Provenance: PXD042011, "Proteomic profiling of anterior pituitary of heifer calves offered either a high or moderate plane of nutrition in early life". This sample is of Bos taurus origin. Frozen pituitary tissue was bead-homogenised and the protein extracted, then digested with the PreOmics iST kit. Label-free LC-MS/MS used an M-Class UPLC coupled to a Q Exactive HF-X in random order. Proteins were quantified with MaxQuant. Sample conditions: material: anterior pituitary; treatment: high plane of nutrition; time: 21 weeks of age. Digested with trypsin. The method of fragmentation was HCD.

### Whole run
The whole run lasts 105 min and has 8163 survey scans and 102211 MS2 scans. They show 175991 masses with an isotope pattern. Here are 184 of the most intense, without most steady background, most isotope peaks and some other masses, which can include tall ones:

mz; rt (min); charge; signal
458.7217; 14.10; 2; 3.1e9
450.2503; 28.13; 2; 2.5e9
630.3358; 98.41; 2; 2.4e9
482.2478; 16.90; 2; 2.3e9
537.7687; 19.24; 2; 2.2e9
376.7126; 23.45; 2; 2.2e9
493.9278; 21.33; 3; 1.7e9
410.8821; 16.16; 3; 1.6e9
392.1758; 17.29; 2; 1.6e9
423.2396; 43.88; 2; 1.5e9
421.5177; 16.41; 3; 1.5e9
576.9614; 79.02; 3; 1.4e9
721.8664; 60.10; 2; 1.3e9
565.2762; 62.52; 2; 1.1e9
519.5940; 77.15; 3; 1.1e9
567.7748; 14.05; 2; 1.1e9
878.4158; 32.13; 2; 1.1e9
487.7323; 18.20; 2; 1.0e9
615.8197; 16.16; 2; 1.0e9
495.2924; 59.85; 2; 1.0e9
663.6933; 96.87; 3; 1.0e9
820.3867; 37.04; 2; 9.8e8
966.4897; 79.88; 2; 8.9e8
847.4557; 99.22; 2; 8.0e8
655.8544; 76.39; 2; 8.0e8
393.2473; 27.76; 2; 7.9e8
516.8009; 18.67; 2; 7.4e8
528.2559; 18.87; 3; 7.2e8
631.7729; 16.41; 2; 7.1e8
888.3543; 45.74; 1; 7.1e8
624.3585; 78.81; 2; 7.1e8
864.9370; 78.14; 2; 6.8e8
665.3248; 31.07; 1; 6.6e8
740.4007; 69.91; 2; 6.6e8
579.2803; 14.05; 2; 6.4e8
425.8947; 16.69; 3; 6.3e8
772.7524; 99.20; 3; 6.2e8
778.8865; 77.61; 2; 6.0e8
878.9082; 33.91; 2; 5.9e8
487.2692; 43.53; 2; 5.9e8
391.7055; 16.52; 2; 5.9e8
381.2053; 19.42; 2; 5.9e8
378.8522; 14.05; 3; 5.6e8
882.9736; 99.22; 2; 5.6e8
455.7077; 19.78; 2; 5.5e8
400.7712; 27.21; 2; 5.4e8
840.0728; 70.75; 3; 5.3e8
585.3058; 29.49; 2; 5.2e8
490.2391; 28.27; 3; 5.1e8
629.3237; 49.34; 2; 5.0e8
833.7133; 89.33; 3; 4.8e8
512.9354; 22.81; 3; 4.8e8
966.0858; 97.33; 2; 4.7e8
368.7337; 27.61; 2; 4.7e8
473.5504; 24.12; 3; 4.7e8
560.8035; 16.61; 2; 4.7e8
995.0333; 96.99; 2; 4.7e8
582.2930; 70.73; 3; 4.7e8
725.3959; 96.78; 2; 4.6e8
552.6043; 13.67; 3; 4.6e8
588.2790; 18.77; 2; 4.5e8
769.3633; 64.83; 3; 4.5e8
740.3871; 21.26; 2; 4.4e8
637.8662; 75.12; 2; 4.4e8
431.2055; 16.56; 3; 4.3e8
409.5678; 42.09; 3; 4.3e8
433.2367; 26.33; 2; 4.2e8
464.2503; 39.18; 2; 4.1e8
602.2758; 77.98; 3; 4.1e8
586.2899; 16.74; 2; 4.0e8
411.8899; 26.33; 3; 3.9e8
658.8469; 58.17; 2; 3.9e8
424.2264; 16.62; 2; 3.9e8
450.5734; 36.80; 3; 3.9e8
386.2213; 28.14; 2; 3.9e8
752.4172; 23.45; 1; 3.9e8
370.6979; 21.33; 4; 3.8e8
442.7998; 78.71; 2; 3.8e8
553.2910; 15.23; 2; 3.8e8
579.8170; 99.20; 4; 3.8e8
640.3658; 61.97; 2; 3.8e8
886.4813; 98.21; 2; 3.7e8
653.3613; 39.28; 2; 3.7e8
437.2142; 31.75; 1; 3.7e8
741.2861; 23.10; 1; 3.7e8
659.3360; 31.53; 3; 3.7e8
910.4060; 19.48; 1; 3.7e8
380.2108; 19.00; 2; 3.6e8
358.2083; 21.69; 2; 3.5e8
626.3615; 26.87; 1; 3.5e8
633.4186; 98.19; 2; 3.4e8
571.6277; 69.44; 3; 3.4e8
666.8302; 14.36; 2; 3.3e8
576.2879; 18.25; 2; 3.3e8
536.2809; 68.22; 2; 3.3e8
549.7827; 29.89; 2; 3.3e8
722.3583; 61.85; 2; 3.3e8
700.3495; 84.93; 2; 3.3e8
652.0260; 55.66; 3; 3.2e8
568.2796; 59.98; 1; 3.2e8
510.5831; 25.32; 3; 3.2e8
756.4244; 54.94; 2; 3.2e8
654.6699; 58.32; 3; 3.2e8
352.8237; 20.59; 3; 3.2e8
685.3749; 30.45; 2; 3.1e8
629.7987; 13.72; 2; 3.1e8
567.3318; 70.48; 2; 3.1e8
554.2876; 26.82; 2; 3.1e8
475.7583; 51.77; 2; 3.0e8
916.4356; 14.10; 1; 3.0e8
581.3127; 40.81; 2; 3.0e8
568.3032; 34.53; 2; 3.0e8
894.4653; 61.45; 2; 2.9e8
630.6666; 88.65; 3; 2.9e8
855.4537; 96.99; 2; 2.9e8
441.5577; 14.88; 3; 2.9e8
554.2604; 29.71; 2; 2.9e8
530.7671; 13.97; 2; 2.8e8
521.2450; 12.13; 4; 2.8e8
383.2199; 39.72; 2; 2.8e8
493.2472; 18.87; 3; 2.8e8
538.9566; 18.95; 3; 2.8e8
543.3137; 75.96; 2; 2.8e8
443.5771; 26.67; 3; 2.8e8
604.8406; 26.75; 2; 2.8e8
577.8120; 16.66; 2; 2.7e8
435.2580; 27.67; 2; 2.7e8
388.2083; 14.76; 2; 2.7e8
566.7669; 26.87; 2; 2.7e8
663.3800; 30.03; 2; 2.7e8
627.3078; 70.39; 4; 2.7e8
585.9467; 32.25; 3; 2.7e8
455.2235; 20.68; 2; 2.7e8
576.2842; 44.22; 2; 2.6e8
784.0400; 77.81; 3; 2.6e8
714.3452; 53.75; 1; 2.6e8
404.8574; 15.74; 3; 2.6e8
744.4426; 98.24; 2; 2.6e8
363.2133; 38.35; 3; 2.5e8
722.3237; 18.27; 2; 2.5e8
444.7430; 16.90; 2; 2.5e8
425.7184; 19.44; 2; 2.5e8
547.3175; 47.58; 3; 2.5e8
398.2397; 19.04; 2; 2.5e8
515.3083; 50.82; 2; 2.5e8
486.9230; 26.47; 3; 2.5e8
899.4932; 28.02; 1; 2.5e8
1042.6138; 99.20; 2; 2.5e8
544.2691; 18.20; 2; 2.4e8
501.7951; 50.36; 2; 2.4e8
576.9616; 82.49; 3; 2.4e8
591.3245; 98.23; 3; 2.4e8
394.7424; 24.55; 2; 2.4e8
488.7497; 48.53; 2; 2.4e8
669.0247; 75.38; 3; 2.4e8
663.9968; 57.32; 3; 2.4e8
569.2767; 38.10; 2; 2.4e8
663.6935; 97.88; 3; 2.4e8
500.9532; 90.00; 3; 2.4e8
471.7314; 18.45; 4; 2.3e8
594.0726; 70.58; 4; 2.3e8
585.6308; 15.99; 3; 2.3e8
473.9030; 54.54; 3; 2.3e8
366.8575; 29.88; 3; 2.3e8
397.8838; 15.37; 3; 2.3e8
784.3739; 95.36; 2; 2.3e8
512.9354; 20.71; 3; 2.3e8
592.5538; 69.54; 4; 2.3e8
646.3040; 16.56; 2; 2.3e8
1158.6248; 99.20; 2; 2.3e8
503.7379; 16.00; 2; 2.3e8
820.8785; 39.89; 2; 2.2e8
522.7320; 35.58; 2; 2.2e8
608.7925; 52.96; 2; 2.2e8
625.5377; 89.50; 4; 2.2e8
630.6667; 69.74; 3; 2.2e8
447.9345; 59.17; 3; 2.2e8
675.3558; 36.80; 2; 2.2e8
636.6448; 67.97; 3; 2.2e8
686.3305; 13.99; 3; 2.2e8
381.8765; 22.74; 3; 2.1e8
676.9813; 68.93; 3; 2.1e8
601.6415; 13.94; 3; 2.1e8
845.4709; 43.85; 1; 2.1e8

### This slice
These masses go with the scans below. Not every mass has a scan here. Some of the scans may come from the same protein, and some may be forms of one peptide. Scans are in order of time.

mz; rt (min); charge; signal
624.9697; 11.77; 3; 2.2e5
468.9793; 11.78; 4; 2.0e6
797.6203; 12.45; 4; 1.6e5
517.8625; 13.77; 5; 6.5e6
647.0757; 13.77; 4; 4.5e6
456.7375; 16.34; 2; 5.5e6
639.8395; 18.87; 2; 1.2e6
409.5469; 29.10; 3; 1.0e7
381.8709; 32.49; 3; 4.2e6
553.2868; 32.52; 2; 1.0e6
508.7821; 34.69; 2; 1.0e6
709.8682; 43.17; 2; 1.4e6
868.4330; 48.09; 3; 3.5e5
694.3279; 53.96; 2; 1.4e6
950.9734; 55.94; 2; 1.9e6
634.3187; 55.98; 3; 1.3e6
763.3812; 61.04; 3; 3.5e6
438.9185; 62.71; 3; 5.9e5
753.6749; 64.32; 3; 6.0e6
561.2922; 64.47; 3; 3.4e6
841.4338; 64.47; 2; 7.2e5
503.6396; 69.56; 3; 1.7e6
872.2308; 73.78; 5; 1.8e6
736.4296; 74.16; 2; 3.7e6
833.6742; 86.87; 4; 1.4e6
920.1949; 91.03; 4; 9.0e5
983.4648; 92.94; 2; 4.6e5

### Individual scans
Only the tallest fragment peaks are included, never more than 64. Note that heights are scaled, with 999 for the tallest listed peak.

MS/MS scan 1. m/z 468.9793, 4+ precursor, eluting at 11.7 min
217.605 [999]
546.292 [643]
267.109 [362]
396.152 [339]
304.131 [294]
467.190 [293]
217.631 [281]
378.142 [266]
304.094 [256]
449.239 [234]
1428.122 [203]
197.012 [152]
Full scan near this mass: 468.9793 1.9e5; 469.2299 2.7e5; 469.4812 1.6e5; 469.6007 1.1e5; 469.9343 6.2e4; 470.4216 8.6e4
Peaks accounted for:
  267.109 b2
  378.142 b3-18
  396.152 b3
  449.239 y4
  467.190 b4
  546.292 y5
Proposed sequence: HEEAPGHRPTTNPNTSK, probability 0.90

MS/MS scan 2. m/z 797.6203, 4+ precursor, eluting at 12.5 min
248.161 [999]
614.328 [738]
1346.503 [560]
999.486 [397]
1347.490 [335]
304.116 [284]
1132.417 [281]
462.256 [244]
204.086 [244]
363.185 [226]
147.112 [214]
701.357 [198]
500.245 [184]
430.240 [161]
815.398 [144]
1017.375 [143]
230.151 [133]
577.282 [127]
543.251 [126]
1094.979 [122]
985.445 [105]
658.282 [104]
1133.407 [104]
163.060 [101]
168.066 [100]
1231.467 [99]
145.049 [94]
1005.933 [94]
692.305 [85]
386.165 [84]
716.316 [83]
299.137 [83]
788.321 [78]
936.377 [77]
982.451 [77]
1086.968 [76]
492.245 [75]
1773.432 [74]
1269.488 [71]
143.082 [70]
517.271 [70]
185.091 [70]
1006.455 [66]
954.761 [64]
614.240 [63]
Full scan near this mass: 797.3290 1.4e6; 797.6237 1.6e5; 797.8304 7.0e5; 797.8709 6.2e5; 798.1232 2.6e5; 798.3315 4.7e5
Peaks accounted for:
  143.082 b2
  299.137 int(PSN)
  386.165 int(PSNS)
  430.240 y4
  500.245 y10^2+
  517.271 y5
  614.328 y6
  692.305 y19^3+
  701.357 y7
  815.398 y8
  982.451 y10-17
  985.445 b10
  999.486 y10
  1094.979 b20^2+
Proposed sequence: AASQTDKPADKKEDESQTEEPSNSPSPGTR, probability 0.90
Likely also present: RAAEDDEDDDVDTK (2+, m/z 797.33): y1 147.112, y2 248.161, y3 363.185, y4 462.256, b5 543.251, y5 577.282, b6 658.282, y8 936.377, b9 1017.375, b11 1231.467, b12 1346.503

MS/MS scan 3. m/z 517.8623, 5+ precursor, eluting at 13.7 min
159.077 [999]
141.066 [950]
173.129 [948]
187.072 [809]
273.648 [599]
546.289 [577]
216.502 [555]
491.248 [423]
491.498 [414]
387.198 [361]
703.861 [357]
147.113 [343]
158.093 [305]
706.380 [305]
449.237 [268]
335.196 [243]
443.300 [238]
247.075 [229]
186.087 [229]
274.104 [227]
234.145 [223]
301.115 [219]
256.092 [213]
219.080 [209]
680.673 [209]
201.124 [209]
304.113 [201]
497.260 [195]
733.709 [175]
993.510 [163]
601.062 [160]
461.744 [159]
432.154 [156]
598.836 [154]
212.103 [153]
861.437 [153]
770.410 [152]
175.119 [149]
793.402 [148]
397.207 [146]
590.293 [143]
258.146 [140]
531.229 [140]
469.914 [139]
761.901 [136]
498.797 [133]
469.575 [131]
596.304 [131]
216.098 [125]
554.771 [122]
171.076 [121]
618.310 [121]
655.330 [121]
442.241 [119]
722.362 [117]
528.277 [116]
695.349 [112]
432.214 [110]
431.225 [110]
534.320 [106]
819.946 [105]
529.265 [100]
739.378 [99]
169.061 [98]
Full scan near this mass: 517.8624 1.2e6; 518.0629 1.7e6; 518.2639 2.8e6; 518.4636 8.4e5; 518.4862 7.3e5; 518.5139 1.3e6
Peaks accounted for:
  147.113 y1
  159.077 a2
  169.061 b2-18
  173.129 int(SL-28)
  187.072 b2
  201.124 int(SL)
  212.103 int(NP)
  216.098 int(TN)
  234.145 y2
  256.092 b3-18
  258.146 int(SLG)
  273.648 y5^2+
  274.104 b3
  335.196 y3
  431.225 y4-18
  432.214 y4-17
  449.237 y4
  469.575 y13^3+
  528.277 y5-18
  529.265 y5-17
  546.289 y5
  554.771 b10^2+
  590.293 b11^2+
  618.310 y11-17^2+
  655.330 y12^2+
  680.673 b19^3+
  695.349 y13-17^2+
  703.861 y13^2+
  733.709 y20^3+
  739.378 y14^2+
Proposed sequence: GESLGIRHEEAPGHRPTTNPNTSK, probability 0.90

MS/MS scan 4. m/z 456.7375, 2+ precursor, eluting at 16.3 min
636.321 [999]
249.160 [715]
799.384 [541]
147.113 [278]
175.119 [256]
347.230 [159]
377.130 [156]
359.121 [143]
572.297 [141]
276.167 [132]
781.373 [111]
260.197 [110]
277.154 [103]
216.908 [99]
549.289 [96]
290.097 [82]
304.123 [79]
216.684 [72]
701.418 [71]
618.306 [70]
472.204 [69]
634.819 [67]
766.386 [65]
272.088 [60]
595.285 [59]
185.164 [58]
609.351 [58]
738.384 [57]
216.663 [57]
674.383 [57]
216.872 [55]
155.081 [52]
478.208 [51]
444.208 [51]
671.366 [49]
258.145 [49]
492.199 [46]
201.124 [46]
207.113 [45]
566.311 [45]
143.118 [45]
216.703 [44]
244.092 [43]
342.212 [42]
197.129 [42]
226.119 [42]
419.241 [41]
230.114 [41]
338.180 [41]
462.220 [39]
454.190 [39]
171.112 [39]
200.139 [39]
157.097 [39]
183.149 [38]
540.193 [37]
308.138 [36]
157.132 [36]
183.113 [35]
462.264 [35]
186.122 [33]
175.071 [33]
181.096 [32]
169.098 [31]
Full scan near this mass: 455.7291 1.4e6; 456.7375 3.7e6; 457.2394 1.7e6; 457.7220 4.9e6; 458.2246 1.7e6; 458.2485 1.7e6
Peaks accounted for:
  147.113 y1
  175.071 int(SS)
  183.113 int(SI-18)
  201.124 int(SI)
  249.160 a2
  260.197 y2
  272.088 int(SSD-18)
  277.154 b2
  290.097 int(SSD)
  347.230 y3
  377.130 int(SSDS)
  549.289 y5
  618.306 y6-18
  636.321 y6
  781.373 y7-18
  799.384 y7
Proposed sequence: IYSSDSIK, probability 0.99

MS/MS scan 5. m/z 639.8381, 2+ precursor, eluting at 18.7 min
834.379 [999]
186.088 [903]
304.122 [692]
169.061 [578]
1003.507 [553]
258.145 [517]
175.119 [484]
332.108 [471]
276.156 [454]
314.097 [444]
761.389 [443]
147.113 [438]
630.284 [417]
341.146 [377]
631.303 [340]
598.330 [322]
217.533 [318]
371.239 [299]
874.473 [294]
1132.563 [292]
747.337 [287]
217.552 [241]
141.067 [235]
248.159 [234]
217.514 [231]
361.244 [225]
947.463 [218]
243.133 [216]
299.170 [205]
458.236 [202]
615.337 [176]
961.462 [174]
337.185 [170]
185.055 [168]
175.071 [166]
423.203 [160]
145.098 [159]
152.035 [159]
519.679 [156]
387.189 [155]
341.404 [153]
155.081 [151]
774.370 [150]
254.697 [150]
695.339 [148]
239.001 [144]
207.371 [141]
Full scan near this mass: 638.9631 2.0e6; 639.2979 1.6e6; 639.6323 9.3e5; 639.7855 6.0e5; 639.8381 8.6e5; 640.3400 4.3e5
Peaks accounted for:
  147.113 y1
  258.145 y2-18
  276.156 y2
  387.189 y3-18
  598.330 b6
  761.389 b7
  874.473 b8
  1003.507 b9
  1132.563 b10
Proposed sequence: RAPSSVYLEEK, probability 0.99

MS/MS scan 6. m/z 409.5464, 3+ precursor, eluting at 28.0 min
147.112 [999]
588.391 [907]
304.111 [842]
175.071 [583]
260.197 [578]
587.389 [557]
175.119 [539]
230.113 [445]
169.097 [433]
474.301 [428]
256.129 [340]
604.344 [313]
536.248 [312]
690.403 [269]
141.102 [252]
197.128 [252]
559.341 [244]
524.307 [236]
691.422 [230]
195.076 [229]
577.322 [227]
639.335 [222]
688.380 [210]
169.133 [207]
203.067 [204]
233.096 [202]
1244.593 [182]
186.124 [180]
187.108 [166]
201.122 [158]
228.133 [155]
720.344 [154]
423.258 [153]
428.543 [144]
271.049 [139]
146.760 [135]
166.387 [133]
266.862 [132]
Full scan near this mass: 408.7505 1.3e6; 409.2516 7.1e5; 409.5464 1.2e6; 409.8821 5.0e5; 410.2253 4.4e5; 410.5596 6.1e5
Peaks accounted for: -
Proposed sequence: not identified

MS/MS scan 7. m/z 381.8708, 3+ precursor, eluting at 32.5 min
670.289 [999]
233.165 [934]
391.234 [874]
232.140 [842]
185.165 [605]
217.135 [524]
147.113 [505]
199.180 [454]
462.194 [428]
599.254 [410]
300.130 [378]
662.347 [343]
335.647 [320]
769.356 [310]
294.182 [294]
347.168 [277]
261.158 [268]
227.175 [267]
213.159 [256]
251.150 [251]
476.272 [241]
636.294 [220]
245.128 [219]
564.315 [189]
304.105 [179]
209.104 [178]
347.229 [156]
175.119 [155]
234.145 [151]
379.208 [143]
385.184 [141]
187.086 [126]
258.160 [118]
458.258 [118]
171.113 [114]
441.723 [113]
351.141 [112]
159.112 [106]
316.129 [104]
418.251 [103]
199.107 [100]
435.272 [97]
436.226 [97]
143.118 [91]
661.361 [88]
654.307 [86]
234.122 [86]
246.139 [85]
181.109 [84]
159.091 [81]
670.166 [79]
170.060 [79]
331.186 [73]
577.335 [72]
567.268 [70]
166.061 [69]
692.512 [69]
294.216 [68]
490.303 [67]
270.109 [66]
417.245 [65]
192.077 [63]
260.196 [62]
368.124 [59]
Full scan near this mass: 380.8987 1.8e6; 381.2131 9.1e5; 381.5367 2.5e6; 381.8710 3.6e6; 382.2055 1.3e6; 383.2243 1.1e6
Peaks accounted for:
  147.113 y1
  251.150 b2
  294.182 y2
  379.208 b3
  391.234 y3
  436.226 b4
  490.303 y4
  567.268 b5
  577.335 y5
  636.294 b6-18
  654.307 b6
Proposed sequence: LHQGMSVPFK, probability 0.99
Likely also present: FLIVAHDDGR (3+, m/z 381.54): y1 175.119, y2 232.140, b2 261.158, y3 347.168, y4 462.194, y5 599.254, y6 670.289, y7 769.356

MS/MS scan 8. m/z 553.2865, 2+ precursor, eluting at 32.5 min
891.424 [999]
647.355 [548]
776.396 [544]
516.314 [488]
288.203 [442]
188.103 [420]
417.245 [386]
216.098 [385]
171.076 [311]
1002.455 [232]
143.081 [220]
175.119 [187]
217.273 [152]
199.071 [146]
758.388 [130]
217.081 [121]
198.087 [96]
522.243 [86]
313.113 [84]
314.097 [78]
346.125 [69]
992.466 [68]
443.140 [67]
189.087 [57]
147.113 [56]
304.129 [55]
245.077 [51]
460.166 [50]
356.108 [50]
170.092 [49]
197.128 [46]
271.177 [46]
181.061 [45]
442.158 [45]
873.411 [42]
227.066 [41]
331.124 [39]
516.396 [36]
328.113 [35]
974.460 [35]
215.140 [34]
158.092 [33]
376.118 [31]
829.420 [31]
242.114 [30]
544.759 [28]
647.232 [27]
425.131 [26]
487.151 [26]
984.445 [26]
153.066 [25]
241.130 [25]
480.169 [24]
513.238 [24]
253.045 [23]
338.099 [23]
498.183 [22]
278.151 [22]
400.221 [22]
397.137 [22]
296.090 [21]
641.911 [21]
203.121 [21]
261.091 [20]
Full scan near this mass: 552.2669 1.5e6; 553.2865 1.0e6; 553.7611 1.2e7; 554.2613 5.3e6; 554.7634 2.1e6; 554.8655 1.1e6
Peaks accounted for: -
Proposed sequence: unidentified
Seems to contain ions of: NTDEMVELR (2+, m/z 553.76): y1 175.119, b2 216.098, y2 288.203, b3 331.124, y3 417.245, b4 460.166, y4 516.314, y5 647.355, y6 776.396, y7 891.424, y8 992.466

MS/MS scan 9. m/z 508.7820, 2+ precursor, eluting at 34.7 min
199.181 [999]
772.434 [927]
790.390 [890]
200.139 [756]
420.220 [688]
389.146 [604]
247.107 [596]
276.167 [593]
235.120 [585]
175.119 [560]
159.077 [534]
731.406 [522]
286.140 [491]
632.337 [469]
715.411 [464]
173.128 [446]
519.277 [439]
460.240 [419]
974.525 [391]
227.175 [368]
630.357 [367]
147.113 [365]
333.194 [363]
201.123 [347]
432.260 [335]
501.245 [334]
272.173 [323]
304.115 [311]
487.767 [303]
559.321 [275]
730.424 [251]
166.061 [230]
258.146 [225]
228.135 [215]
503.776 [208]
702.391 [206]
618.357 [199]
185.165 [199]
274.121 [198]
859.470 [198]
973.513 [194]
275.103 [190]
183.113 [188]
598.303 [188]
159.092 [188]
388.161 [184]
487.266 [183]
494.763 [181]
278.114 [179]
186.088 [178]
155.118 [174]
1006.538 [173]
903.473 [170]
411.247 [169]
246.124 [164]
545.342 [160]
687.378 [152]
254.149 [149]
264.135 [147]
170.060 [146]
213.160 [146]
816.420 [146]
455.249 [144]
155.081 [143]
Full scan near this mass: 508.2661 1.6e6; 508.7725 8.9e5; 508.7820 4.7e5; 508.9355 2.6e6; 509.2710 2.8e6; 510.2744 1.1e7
Peaks accounted for:
  175.119 y1
  199.181 a2
  227.175 b2
  228.135 y4-17^2+
  272.173 y2
  559.321 y5
  630.357 y6
  790.390 y7
  903.473 y8
Proposed sequence: ILC[+57.0215]ASLSPR, probability 0.99

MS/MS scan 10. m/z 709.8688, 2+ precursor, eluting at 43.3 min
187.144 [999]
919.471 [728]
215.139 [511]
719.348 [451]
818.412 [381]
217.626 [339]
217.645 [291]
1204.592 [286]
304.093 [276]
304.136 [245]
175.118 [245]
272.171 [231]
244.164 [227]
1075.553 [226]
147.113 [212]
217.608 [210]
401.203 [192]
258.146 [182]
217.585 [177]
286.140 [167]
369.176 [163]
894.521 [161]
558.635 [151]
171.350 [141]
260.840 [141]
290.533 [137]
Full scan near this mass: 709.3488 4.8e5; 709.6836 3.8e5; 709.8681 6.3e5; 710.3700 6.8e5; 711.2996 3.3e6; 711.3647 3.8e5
Peaks accounted for:
  175.118 y1
  187.144 a2
  215.139 b2
  258.146 int(GVT)
  272.171 y2
  286.140 int(EGV)
  401.203 b4
  719.348 y6
  818.412 y7
  919.471 y8
  1075.553 y10
  1204.592 y11
Proposed sequence: TIEGVTVTSQMPR, probability 0.99

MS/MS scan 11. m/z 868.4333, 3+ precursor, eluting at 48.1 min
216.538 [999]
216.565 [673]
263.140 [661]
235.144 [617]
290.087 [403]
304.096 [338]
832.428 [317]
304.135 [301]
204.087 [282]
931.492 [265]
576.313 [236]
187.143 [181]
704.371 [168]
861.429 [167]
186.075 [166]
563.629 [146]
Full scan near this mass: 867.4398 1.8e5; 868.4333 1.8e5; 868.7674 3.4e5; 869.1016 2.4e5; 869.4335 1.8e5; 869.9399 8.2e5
Peaks accounted for:
  235.144 a2
  263.140 b2
  576.313 y6
  704.371 y7
  832.428 y8
  931.492 y9
Proposed sequence: VYLGPGSDGHPYSTQIVQQGSAVSR, probability 0.60

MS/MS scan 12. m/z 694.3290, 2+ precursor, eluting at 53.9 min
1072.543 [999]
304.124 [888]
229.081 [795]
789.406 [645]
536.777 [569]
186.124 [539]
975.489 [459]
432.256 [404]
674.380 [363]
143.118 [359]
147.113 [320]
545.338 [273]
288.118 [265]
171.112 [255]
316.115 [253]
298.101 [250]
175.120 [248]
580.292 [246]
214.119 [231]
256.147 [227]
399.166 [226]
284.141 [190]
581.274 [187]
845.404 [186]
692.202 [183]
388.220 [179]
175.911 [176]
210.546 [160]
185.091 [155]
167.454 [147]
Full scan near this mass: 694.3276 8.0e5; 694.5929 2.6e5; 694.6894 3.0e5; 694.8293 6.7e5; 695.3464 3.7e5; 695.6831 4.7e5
Peaks accounted for:
  147.113 y1
  185.091 int(SP)
  229.081 b2
  256.147 int(PW-28)
  284.141 int(PW)
  288.118 a3
  298.101 b3-18
  316.115 b3
  399.166 int(PWD)
  432.256 y3
  536.777 y8^2+
  545.338 y4
  580.292 y9^2+
  674.380 y5
  789.406 y6
  975.489 y7
  1072.543 y8
Proposed sequence: [+42.0106]-ADSPWDEIREK, probability 0.99

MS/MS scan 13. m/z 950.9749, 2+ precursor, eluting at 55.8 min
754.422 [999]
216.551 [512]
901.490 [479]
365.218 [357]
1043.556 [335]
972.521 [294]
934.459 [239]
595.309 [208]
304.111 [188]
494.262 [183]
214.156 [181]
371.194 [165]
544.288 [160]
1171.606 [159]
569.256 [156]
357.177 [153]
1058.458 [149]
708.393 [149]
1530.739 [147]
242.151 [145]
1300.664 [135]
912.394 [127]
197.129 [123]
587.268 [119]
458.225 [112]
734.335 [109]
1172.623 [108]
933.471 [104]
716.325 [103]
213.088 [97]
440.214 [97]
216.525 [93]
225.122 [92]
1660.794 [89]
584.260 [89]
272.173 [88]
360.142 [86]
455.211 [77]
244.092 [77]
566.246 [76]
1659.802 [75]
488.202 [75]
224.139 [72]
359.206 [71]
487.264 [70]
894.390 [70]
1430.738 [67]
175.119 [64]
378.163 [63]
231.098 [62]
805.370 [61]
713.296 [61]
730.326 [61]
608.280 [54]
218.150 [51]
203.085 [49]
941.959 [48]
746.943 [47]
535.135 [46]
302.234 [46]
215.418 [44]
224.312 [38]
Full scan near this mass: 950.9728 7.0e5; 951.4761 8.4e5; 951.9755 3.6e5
Peaks accounted for:
  175.119 y1
  213.088 int(ET-18)
  214.156 a2
  224.139 b2-18
  225.122 b2-17
  231.098 int(ET)
  242.151 b2
  272.173 y2
  359.206 y3
  360.142 int(ETE)
  371.194 b3
  455.211 b4-17
  487.264 y5
  488.202 int(TEEQ)
  544.288 y6
  584.260 b5-17
  713.296 b6-17
  730.326 b6
  754.422 y8
  901.490 y9
  912.394 b8-17
  972.521 y10
  1043.556 y11
  1300.664 y13
  1659.802 y16
  1660.794 y16 isotope
Proposed sequence: QLETEEQAAFPLGGASPR, probability 0.99

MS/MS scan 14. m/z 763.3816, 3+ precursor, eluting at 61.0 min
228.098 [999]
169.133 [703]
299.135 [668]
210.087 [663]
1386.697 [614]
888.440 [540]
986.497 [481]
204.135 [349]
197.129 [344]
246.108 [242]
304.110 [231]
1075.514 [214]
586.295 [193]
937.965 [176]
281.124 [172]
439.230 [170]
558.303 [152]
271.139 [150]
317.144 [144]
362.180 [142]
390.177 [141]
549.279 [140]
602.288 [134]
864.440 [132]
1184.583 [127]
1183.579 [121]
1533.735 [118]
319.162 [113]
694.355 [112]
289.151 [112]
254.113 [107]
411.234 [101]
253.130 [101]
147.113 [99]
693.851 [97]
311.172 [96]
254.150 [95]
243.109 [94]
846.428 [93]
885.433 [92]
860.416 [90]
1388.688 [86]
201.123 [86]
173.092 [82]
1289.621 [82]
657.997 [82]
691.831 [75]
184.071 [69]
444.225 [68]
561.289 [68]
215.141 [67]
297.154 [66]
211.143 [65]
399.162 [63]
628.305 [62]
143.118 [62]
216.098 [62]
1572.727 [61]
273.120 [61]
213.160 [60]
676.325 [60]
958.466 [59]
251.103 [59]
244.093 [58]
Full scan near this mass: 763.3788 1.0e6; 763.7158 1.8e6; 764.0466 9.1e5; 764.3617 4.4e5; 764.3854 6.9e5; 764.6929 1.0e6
Peaks accounted for:
  147.113 y1
  169.133 int(PV-28)
  173.092 int(TA)
  197.129 int(PV)
  201.123 int(IS)
  204.135 y2
  228.098 b3-18
  243.109 int(GGGA)
  246.108 b3
  254.150 int(PVG)
  271.139 int(VGGG)
  289.151 a4
  299.135 b4-18
  311.172 int(PVGG)
  317.144 b4
  319.162 y3
  399.162 int(PWD)
  439.230 int(PVGGGA)
  444.225 y7^2+
  586.295 y10-17^2+
  602.288 y5
  693.851 y12^2+
  694.355 y12^2+ isotope
  888.440 y17^2+
  937.965 y18^2+
  986.497 y19^2+
  1075.514 y9
  1386.697 y12
Proposed sequence: GSTAPVGGGAFPTISTREPWDGK, probability 0.99

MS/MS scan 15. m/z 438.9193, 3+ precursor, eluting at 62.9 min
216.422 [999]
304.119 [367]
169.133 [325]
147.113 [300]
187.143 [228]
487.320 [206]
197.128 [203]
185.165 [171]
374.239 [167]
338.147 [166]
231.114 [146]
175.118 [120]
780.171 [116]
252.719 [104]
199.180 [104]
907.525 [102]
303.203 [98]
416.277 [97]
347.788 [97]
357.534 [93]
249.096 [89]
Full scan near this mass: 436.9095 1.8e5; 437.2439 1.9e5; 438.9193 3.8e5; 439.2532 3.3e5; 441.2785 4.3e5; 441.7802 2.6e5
Peaks accounted for: -
Proposed sequence: unknown

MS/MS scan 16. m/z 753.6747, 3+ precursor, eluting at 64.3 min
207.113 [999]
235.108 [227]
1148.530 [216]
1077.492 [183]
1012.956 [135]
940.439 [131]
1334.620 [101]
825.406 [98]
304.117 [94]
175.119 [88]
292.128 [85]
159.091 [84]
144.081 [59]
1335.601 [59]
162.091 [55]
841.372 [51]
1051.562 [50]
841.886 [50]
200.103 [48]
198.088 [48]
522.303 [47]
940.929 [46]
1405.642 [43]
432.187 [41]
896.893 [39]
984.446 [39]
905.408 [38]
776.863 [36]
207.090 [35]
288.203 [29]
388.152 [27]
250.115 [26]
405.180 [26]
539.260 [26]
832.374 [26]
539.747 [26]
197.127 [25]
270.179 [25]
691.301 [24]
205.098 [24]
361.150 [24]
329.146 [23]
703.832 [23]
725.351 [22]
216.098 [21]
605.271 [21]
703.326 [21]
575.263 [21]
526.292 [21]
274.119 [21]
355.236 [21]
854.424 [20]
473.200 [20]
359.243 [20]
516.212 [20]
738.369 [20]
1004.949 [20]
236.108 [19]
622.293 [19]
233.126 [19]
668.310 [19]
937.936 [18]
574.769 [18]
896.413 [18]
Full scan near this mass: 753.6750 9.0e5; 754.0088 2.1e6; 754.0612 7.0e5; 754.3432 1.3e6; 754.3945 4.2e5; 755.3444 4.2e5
Peaks accounted for:
  159.091 Imm-W
  175.119 y1
  198.088 int(GSA-18)
  200.103 int(AQ)
  205.098 int(FG)
  207.113 a2
  216.098 int(GSA)
  235.108 b2
  274.119 b3-18
  288.203 y2
  292.128 b3
  329.146 int(AQE)
  359.243 y3
  361.150 b4-18
  432.187 b5-18
  522.303 y4
  539.260 y9^2+
  574.769 y10^2+
  703.326 y12^2+
  703.832 y12^2+ isotope
  738.369 y6
  776.863 y13^2+
  825.406 y7
  832.374 y14-18^2+
  841.372 y14^2+
  896.413 y15-18^2+
  896.893 y15-17^2+
  905.408 y15^2+
  940.439 y8
  940.929 y16^2+
  984.446 y17^2+
  1012.956 y18^2+
  1077.492 y9
  1148.530 y10
  1334.620 y11
  1405.642 y12
Proposed sequence: SFGSAQEFAWAHDSSEYAIR, probability 0.99

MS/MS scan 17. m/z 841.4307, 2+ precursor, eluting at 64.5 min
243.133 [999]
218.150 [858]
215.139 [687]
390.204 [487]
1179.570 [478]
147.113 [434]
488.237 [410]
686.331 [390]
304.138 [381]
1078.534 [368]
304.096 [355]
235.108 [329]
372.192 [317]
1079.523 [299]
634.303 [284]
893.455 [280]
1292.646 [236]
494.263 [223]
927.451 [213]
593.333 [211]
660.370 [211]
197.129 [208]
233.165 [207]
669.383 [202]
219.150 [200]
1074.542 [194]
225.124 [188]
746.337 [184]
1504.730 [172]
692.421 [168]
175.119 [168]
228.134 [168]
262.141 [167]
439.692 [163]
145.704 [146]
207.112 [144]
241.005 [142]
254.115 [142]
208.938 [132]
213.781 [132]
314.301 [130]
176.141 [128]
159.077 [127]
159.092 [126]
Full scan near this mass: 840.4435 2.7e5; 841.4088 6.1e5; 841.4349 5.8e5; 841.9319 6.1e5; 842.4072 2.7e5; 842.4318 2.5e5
Peaks accounted for:
  147.113 y1
  159.077 int(TG)
  215.139 a2
  218.150 y2
  225.124 b2-18
  243.133 b2
  372.192 b3-18
  390.204 b3
  494.263 y4
  593.333 y5
  893.455 y7
  1078.534 y9
  1179.570 y10
  1292.646 y11
Proposed sequence: ELFLTGQHYVFEAK, probability 0.99

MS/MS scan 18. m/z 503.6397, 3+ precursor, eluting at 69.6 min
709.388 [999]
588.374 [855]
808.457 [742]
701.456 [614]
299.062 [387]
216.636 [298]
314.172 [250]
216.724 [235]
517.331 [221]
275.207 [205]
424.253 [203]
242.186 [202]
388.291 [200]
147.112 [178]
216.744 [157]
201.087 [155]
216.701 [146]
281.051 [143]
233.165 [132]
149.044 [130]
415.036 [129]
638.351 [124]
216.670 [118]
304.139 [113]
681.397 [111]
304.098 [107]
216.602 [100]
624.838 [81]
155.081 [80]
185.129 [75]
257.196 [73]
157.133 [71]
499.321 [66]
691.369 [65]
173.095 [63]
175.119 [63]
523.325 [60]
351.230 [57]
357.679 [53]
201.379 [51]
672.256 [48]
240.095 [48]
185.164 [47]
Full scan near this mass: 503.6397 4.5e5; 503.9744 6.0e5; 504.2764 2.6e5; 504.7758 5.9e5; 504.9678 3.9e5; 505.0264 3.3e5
Peaks accounted for:
  147.112 y1
  257.196 y2-18
  275.207 y2
  314.172 int(EAL)
  351.230 y6^2+
  388.291 y3
  701.456 y6
  709.388 int(PKEKPE)
  808.457 b7
Proposed sequence: EVPKEKPEALIKK, probability 0.90

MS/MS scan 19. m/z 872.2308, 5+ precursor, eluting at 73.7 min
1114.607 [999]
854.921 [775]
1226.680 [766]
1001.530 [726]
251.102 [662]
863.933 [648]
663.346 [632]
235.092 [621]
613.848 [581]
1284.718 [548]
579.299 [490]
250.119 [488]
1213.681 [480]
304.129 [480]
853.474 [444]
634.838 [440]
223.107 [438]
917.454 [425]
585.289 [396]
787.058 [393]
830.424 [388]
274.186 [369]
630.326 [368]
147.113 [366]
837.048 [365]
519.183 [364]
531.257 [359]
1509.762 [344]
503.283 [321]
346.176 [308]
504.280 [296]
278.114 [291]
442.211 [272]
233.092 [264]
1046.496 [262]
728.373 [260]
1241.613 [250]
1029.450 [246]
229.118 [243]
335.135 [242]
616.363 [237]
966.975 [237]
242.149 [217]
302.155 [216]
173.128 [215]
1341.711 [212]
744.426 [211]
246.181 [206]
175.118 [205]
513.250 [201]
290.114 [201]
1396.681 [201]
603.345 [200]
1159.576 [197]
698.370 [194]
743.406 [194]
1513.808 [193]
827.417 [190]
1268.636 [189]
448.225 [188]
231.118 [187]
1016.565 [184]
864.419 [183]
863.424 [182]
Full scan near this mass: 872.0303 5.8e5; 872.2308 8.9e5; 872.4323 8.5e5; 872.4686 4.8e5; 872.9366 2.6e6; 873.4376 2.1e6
Peaks accounted for: -
Proposed sequence: unknown

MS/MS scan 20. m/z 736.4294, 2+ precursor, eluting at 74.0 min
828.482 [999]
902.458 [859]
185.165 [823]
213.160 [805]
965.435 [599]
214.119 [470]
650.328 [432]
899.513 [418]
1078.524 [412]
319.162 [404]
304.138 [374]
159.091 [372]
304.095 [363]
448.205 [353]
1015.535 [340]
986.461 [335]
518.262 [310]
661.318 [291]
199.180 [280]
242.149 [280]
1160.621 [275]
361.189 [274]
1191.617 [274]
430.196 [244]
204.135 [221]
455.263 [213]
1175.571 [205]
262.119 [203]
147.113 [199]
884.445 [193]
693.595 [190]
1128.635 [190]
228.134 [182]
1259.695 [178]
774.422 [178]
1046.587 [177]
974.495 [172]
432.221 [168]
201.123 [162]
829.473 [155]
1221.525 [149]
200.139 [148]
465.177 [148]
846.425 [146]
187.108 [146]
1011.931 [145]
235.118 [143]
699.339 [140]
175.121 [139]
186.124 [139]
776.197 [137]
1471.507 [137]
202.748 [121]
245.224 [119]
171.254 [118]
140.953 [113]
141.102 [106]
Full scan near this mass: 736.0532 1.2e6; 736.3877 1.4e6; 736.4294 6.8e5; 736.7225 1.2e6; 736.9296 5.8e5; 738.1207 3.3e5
Peaks accounted for:
  147.113 y1
  185.165 a2
  213.160 b2
  361.189 int(VNF)
  432.221 int(VNFA)
  828.482 y7
  899.513 y8
  1046.587 y9
  1160.621 y10
  1259.695 y11
Proposed sequence: IVVNFAPTIQEIK, probability 0.99

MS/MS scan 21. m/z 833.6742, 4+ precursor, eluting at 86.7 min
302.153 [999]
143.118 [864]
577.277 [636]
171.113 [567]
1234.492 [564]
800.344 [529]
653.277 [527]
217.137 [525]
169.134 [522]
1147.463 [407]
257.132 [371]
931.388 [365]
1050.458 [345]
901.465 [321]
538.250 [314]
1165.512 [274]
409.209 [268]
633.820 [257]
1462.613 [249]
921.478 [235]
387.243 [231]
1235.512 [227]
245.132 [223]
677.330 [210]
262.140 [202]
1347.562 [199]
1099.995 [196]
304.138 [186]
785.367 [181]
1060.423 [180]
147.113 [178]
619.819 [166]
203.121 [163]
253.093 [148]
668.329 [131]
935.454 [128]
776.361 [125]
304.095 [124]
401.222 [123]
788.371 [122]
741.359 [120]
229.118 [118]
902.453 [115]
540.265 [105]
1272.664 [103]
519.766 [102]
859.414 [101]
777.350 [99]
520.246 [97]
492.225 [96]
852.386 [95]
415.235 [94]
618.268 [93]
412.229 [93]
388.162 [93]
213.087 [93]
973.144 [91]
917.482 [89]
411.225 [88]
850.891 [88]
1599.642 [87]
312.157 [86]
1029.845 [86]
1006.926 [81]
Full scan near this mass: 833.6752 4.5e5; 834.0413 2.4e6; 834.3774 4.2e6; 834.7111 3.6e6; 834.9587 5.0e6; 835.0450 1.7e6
Peaks accounted for:
  147.113 y1
  217.137 a2
  245.132 b2
  302.153 b3
  387.243 a4
  412.229 y3
  415.235 b4
  741.359 y13^2+
  859.414 y22^3+
  901.465 y16-18^2+
  917.482 y8
  935.454 y24^3+
  973.144 y25^3+
  1029.845 y27^3+
Proposed sequence: LMGILDILDEENRLPQPSDQHFTSAVHQK, probability 0.90
Likely also present: AVMVSHYIHDLSSEMFNEFDK (3+, m/z 833.72): b2 171.113, y2 262.140, b4 401.222, y3 409.209, y4 538.250, b7 788.371

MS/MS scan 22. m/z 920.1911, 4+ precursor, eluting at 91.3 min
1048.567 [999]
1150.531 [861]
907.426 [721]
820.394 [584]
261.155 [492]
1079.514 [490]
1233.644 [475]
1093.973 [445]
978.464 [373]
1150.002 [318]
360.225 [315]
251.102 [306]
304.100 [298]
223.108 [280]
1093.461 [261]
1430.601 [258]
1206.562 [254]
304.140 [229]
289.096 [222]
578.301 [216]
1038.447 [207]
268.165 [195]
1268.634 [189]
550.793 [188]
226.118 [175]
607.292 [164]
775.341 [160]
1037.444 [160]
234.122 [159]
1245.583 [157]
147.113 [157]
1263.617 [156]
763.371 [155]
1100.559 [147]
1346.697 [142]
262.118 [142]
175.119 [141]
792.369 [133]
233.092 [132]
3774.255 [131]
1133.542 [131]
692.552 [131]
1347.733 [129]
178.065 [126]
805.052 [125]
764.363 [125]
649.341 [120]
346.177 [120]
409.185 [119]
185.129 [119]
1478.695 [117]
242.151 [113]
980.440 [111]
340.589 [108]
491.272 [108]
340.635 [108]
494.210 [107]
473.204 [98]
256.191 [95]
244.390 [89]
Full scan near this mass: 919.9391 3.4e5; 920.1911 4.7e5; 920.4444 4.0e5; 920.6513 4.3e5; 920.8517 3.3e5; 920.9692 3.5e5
Peaks accounted for:
  147.113 y1
  185.129 int(LA)
  242.151 int(GLA)
  261.155 y2
  289.096 b2
  360.225 y3
  491.272 y4
  578.301 y5
  649.341 y6
  763.371 y7
  805.052 b21^3+
  820.394 y8
  907.426 y9
  978.464 y10
  1037.444 b18^2+
  1079.514 y11
  1093.973 b19^2+
  1133.542 y12-17
  1150.531 y12
  1263.617 y13
Proposed sequence: C[+57.0215]QFGLAQ[+0.9840]EC[+57.0215]LHHAQDYGGLLLLATASGNASMVNK as its M+2 isotope, probability 0.35 or C[+57.0215]QFGLAQEC[+57.0215]LHHAQ[+0.9840]DYGGLLLLATASGNASMVNK as its M+2 isotope, probability 0.35 or C[+57.0215]QFGLAQEC[+57.0215]LHHAQDYGGLLLLATASGNASMVNK as its M+3 isotope, probability 0.20

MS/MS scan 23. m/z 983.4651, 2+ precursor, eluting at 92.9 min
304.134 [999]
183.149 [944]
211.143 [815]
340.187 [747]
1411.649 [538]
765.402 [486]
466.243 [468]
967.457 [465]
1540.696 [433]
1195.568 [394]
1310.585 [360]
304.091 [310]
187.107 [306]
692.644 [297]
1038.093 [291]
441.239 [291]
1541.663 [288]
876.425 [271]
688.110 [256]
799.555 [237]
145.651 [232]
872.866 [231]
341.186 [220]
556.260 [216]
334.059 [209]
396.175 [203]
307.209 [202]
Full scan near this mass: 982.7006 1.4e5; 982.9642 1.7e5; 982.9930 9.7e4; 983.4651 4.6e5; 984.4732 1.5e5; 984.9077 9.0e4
Peaks accounted for:
  187.107 a2
  340.187 int(PLE)
  466.243 y3
  556.260 int(PLETD)
  765.402 y5
  967.457 y7
  1195.568 y9
  1310.585 y10
  1411.649 y11
  1540.696 y12
Proposed sequence: DVPLETDDLSDWLYQR as its M+1 isotope, probability 0.90

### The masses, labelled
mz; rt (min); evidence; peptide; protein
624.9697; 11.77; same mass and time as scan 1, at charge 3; HEEAPGHRPTTNPNTSK; CSRP1
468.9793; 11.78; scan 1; HEEAPGHRPTTNPNTSK; CSRP1
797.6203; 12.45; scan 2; AASQTDKPADKKEDESQTEEPSNSPSPGTR; EVL
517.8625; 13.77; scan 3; GESLGIRHEEAPGHRPTTNPNTSK; CSRP1
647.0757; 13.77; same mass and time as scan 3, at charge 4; GESLGIRHEEAPGHRPTTNPNTSK; CSRP1
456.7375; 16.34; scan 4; IYSSDSIK; MYO6
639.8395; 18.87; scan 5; RAPSSVYLEEK; CORO7
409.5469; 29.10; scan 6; unknown; -
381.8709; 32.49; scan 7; LHQGMSVPFK; LAMTOR4
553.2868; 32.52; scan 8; unknown; -
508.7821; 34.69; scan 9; ILC[+57.0215]ASLSPR; XPNPEP1
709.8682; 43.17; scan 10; TIEGVTVTSQMPR; AP3M2
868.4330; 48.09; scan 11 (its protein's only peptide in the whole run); VYLGPGSDGHPYSTQIVQQGSAVSR (uncertain); PLXNB1, if the peptide is right (rests on one peptide)
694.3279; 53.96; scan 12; [+42.0106]-ADSPWDEIREK; KIFBP
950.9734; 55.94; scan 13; QLETEEQAAFPLGGASPR; AOC3 (or a close relative)
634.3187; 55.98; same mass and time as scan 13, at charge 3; QLETEEQAAFPLGGASPR; AOC3 (or a close relative)
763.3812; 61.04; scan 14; GSTAPVGGGAFPTISTREPWDGK; PDIA6
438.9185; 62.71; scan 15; unknown; -
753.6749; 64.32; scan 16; SFGSAQEFAWAHDSSEYAIR; COPB2
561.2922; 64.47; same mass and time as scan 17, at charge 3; ELFLTGQHYVFEAK; KIFBP
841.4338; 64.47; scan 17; ELFLTGQHYVFEAK; KIFBP
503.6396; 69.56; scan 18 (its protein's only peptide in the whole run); EVPKEKPEALIKK; GEMIN5 (rests on one peptide)
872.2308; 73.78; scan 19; unknown; -
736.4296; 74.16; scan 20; IVVNFAPTIQEIK; NEGR1
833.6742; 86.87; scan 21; LMGILDILDEENRLPQPSDQHFTSAVHQK; MYO6
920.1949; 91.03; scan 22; C[+57.0215]QFGLAQ[+0.9840]EC[+57.0215]LHHAQDYGGLLLLATASGNASMVNK as its M+2 isotope (uncertain); COPB2
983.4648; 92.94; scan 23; DVPLETDDLSDWLYQR as its M+1 isotope; LPGAT1

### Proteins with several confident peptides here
- Scans 1 and 3: 2 peptides of Cysteine and glycine-rich protein 1 (CSRP1, Q3MHY1). These scans cover residues 85-108 of its 193 residues.
- Scans 4 and 21: 2 peptides of Unconventional myosin-VI (MYO6, E1BPK6). These scans cover residues 106-113 and 522-550 of its 1295 residues.
- Scans 12 and 17: 2 peptides of KIF-binding protein (KIFBP, Q3SYS9). These scans cover residues 2-12 and 394-407 of its 621 residues.
- Scans 16 and 22: 2 peptides of Coatomer subunit beta' (COPB2, P35605). These scans cover residues 387-406 and 681-714 of its 906 residues.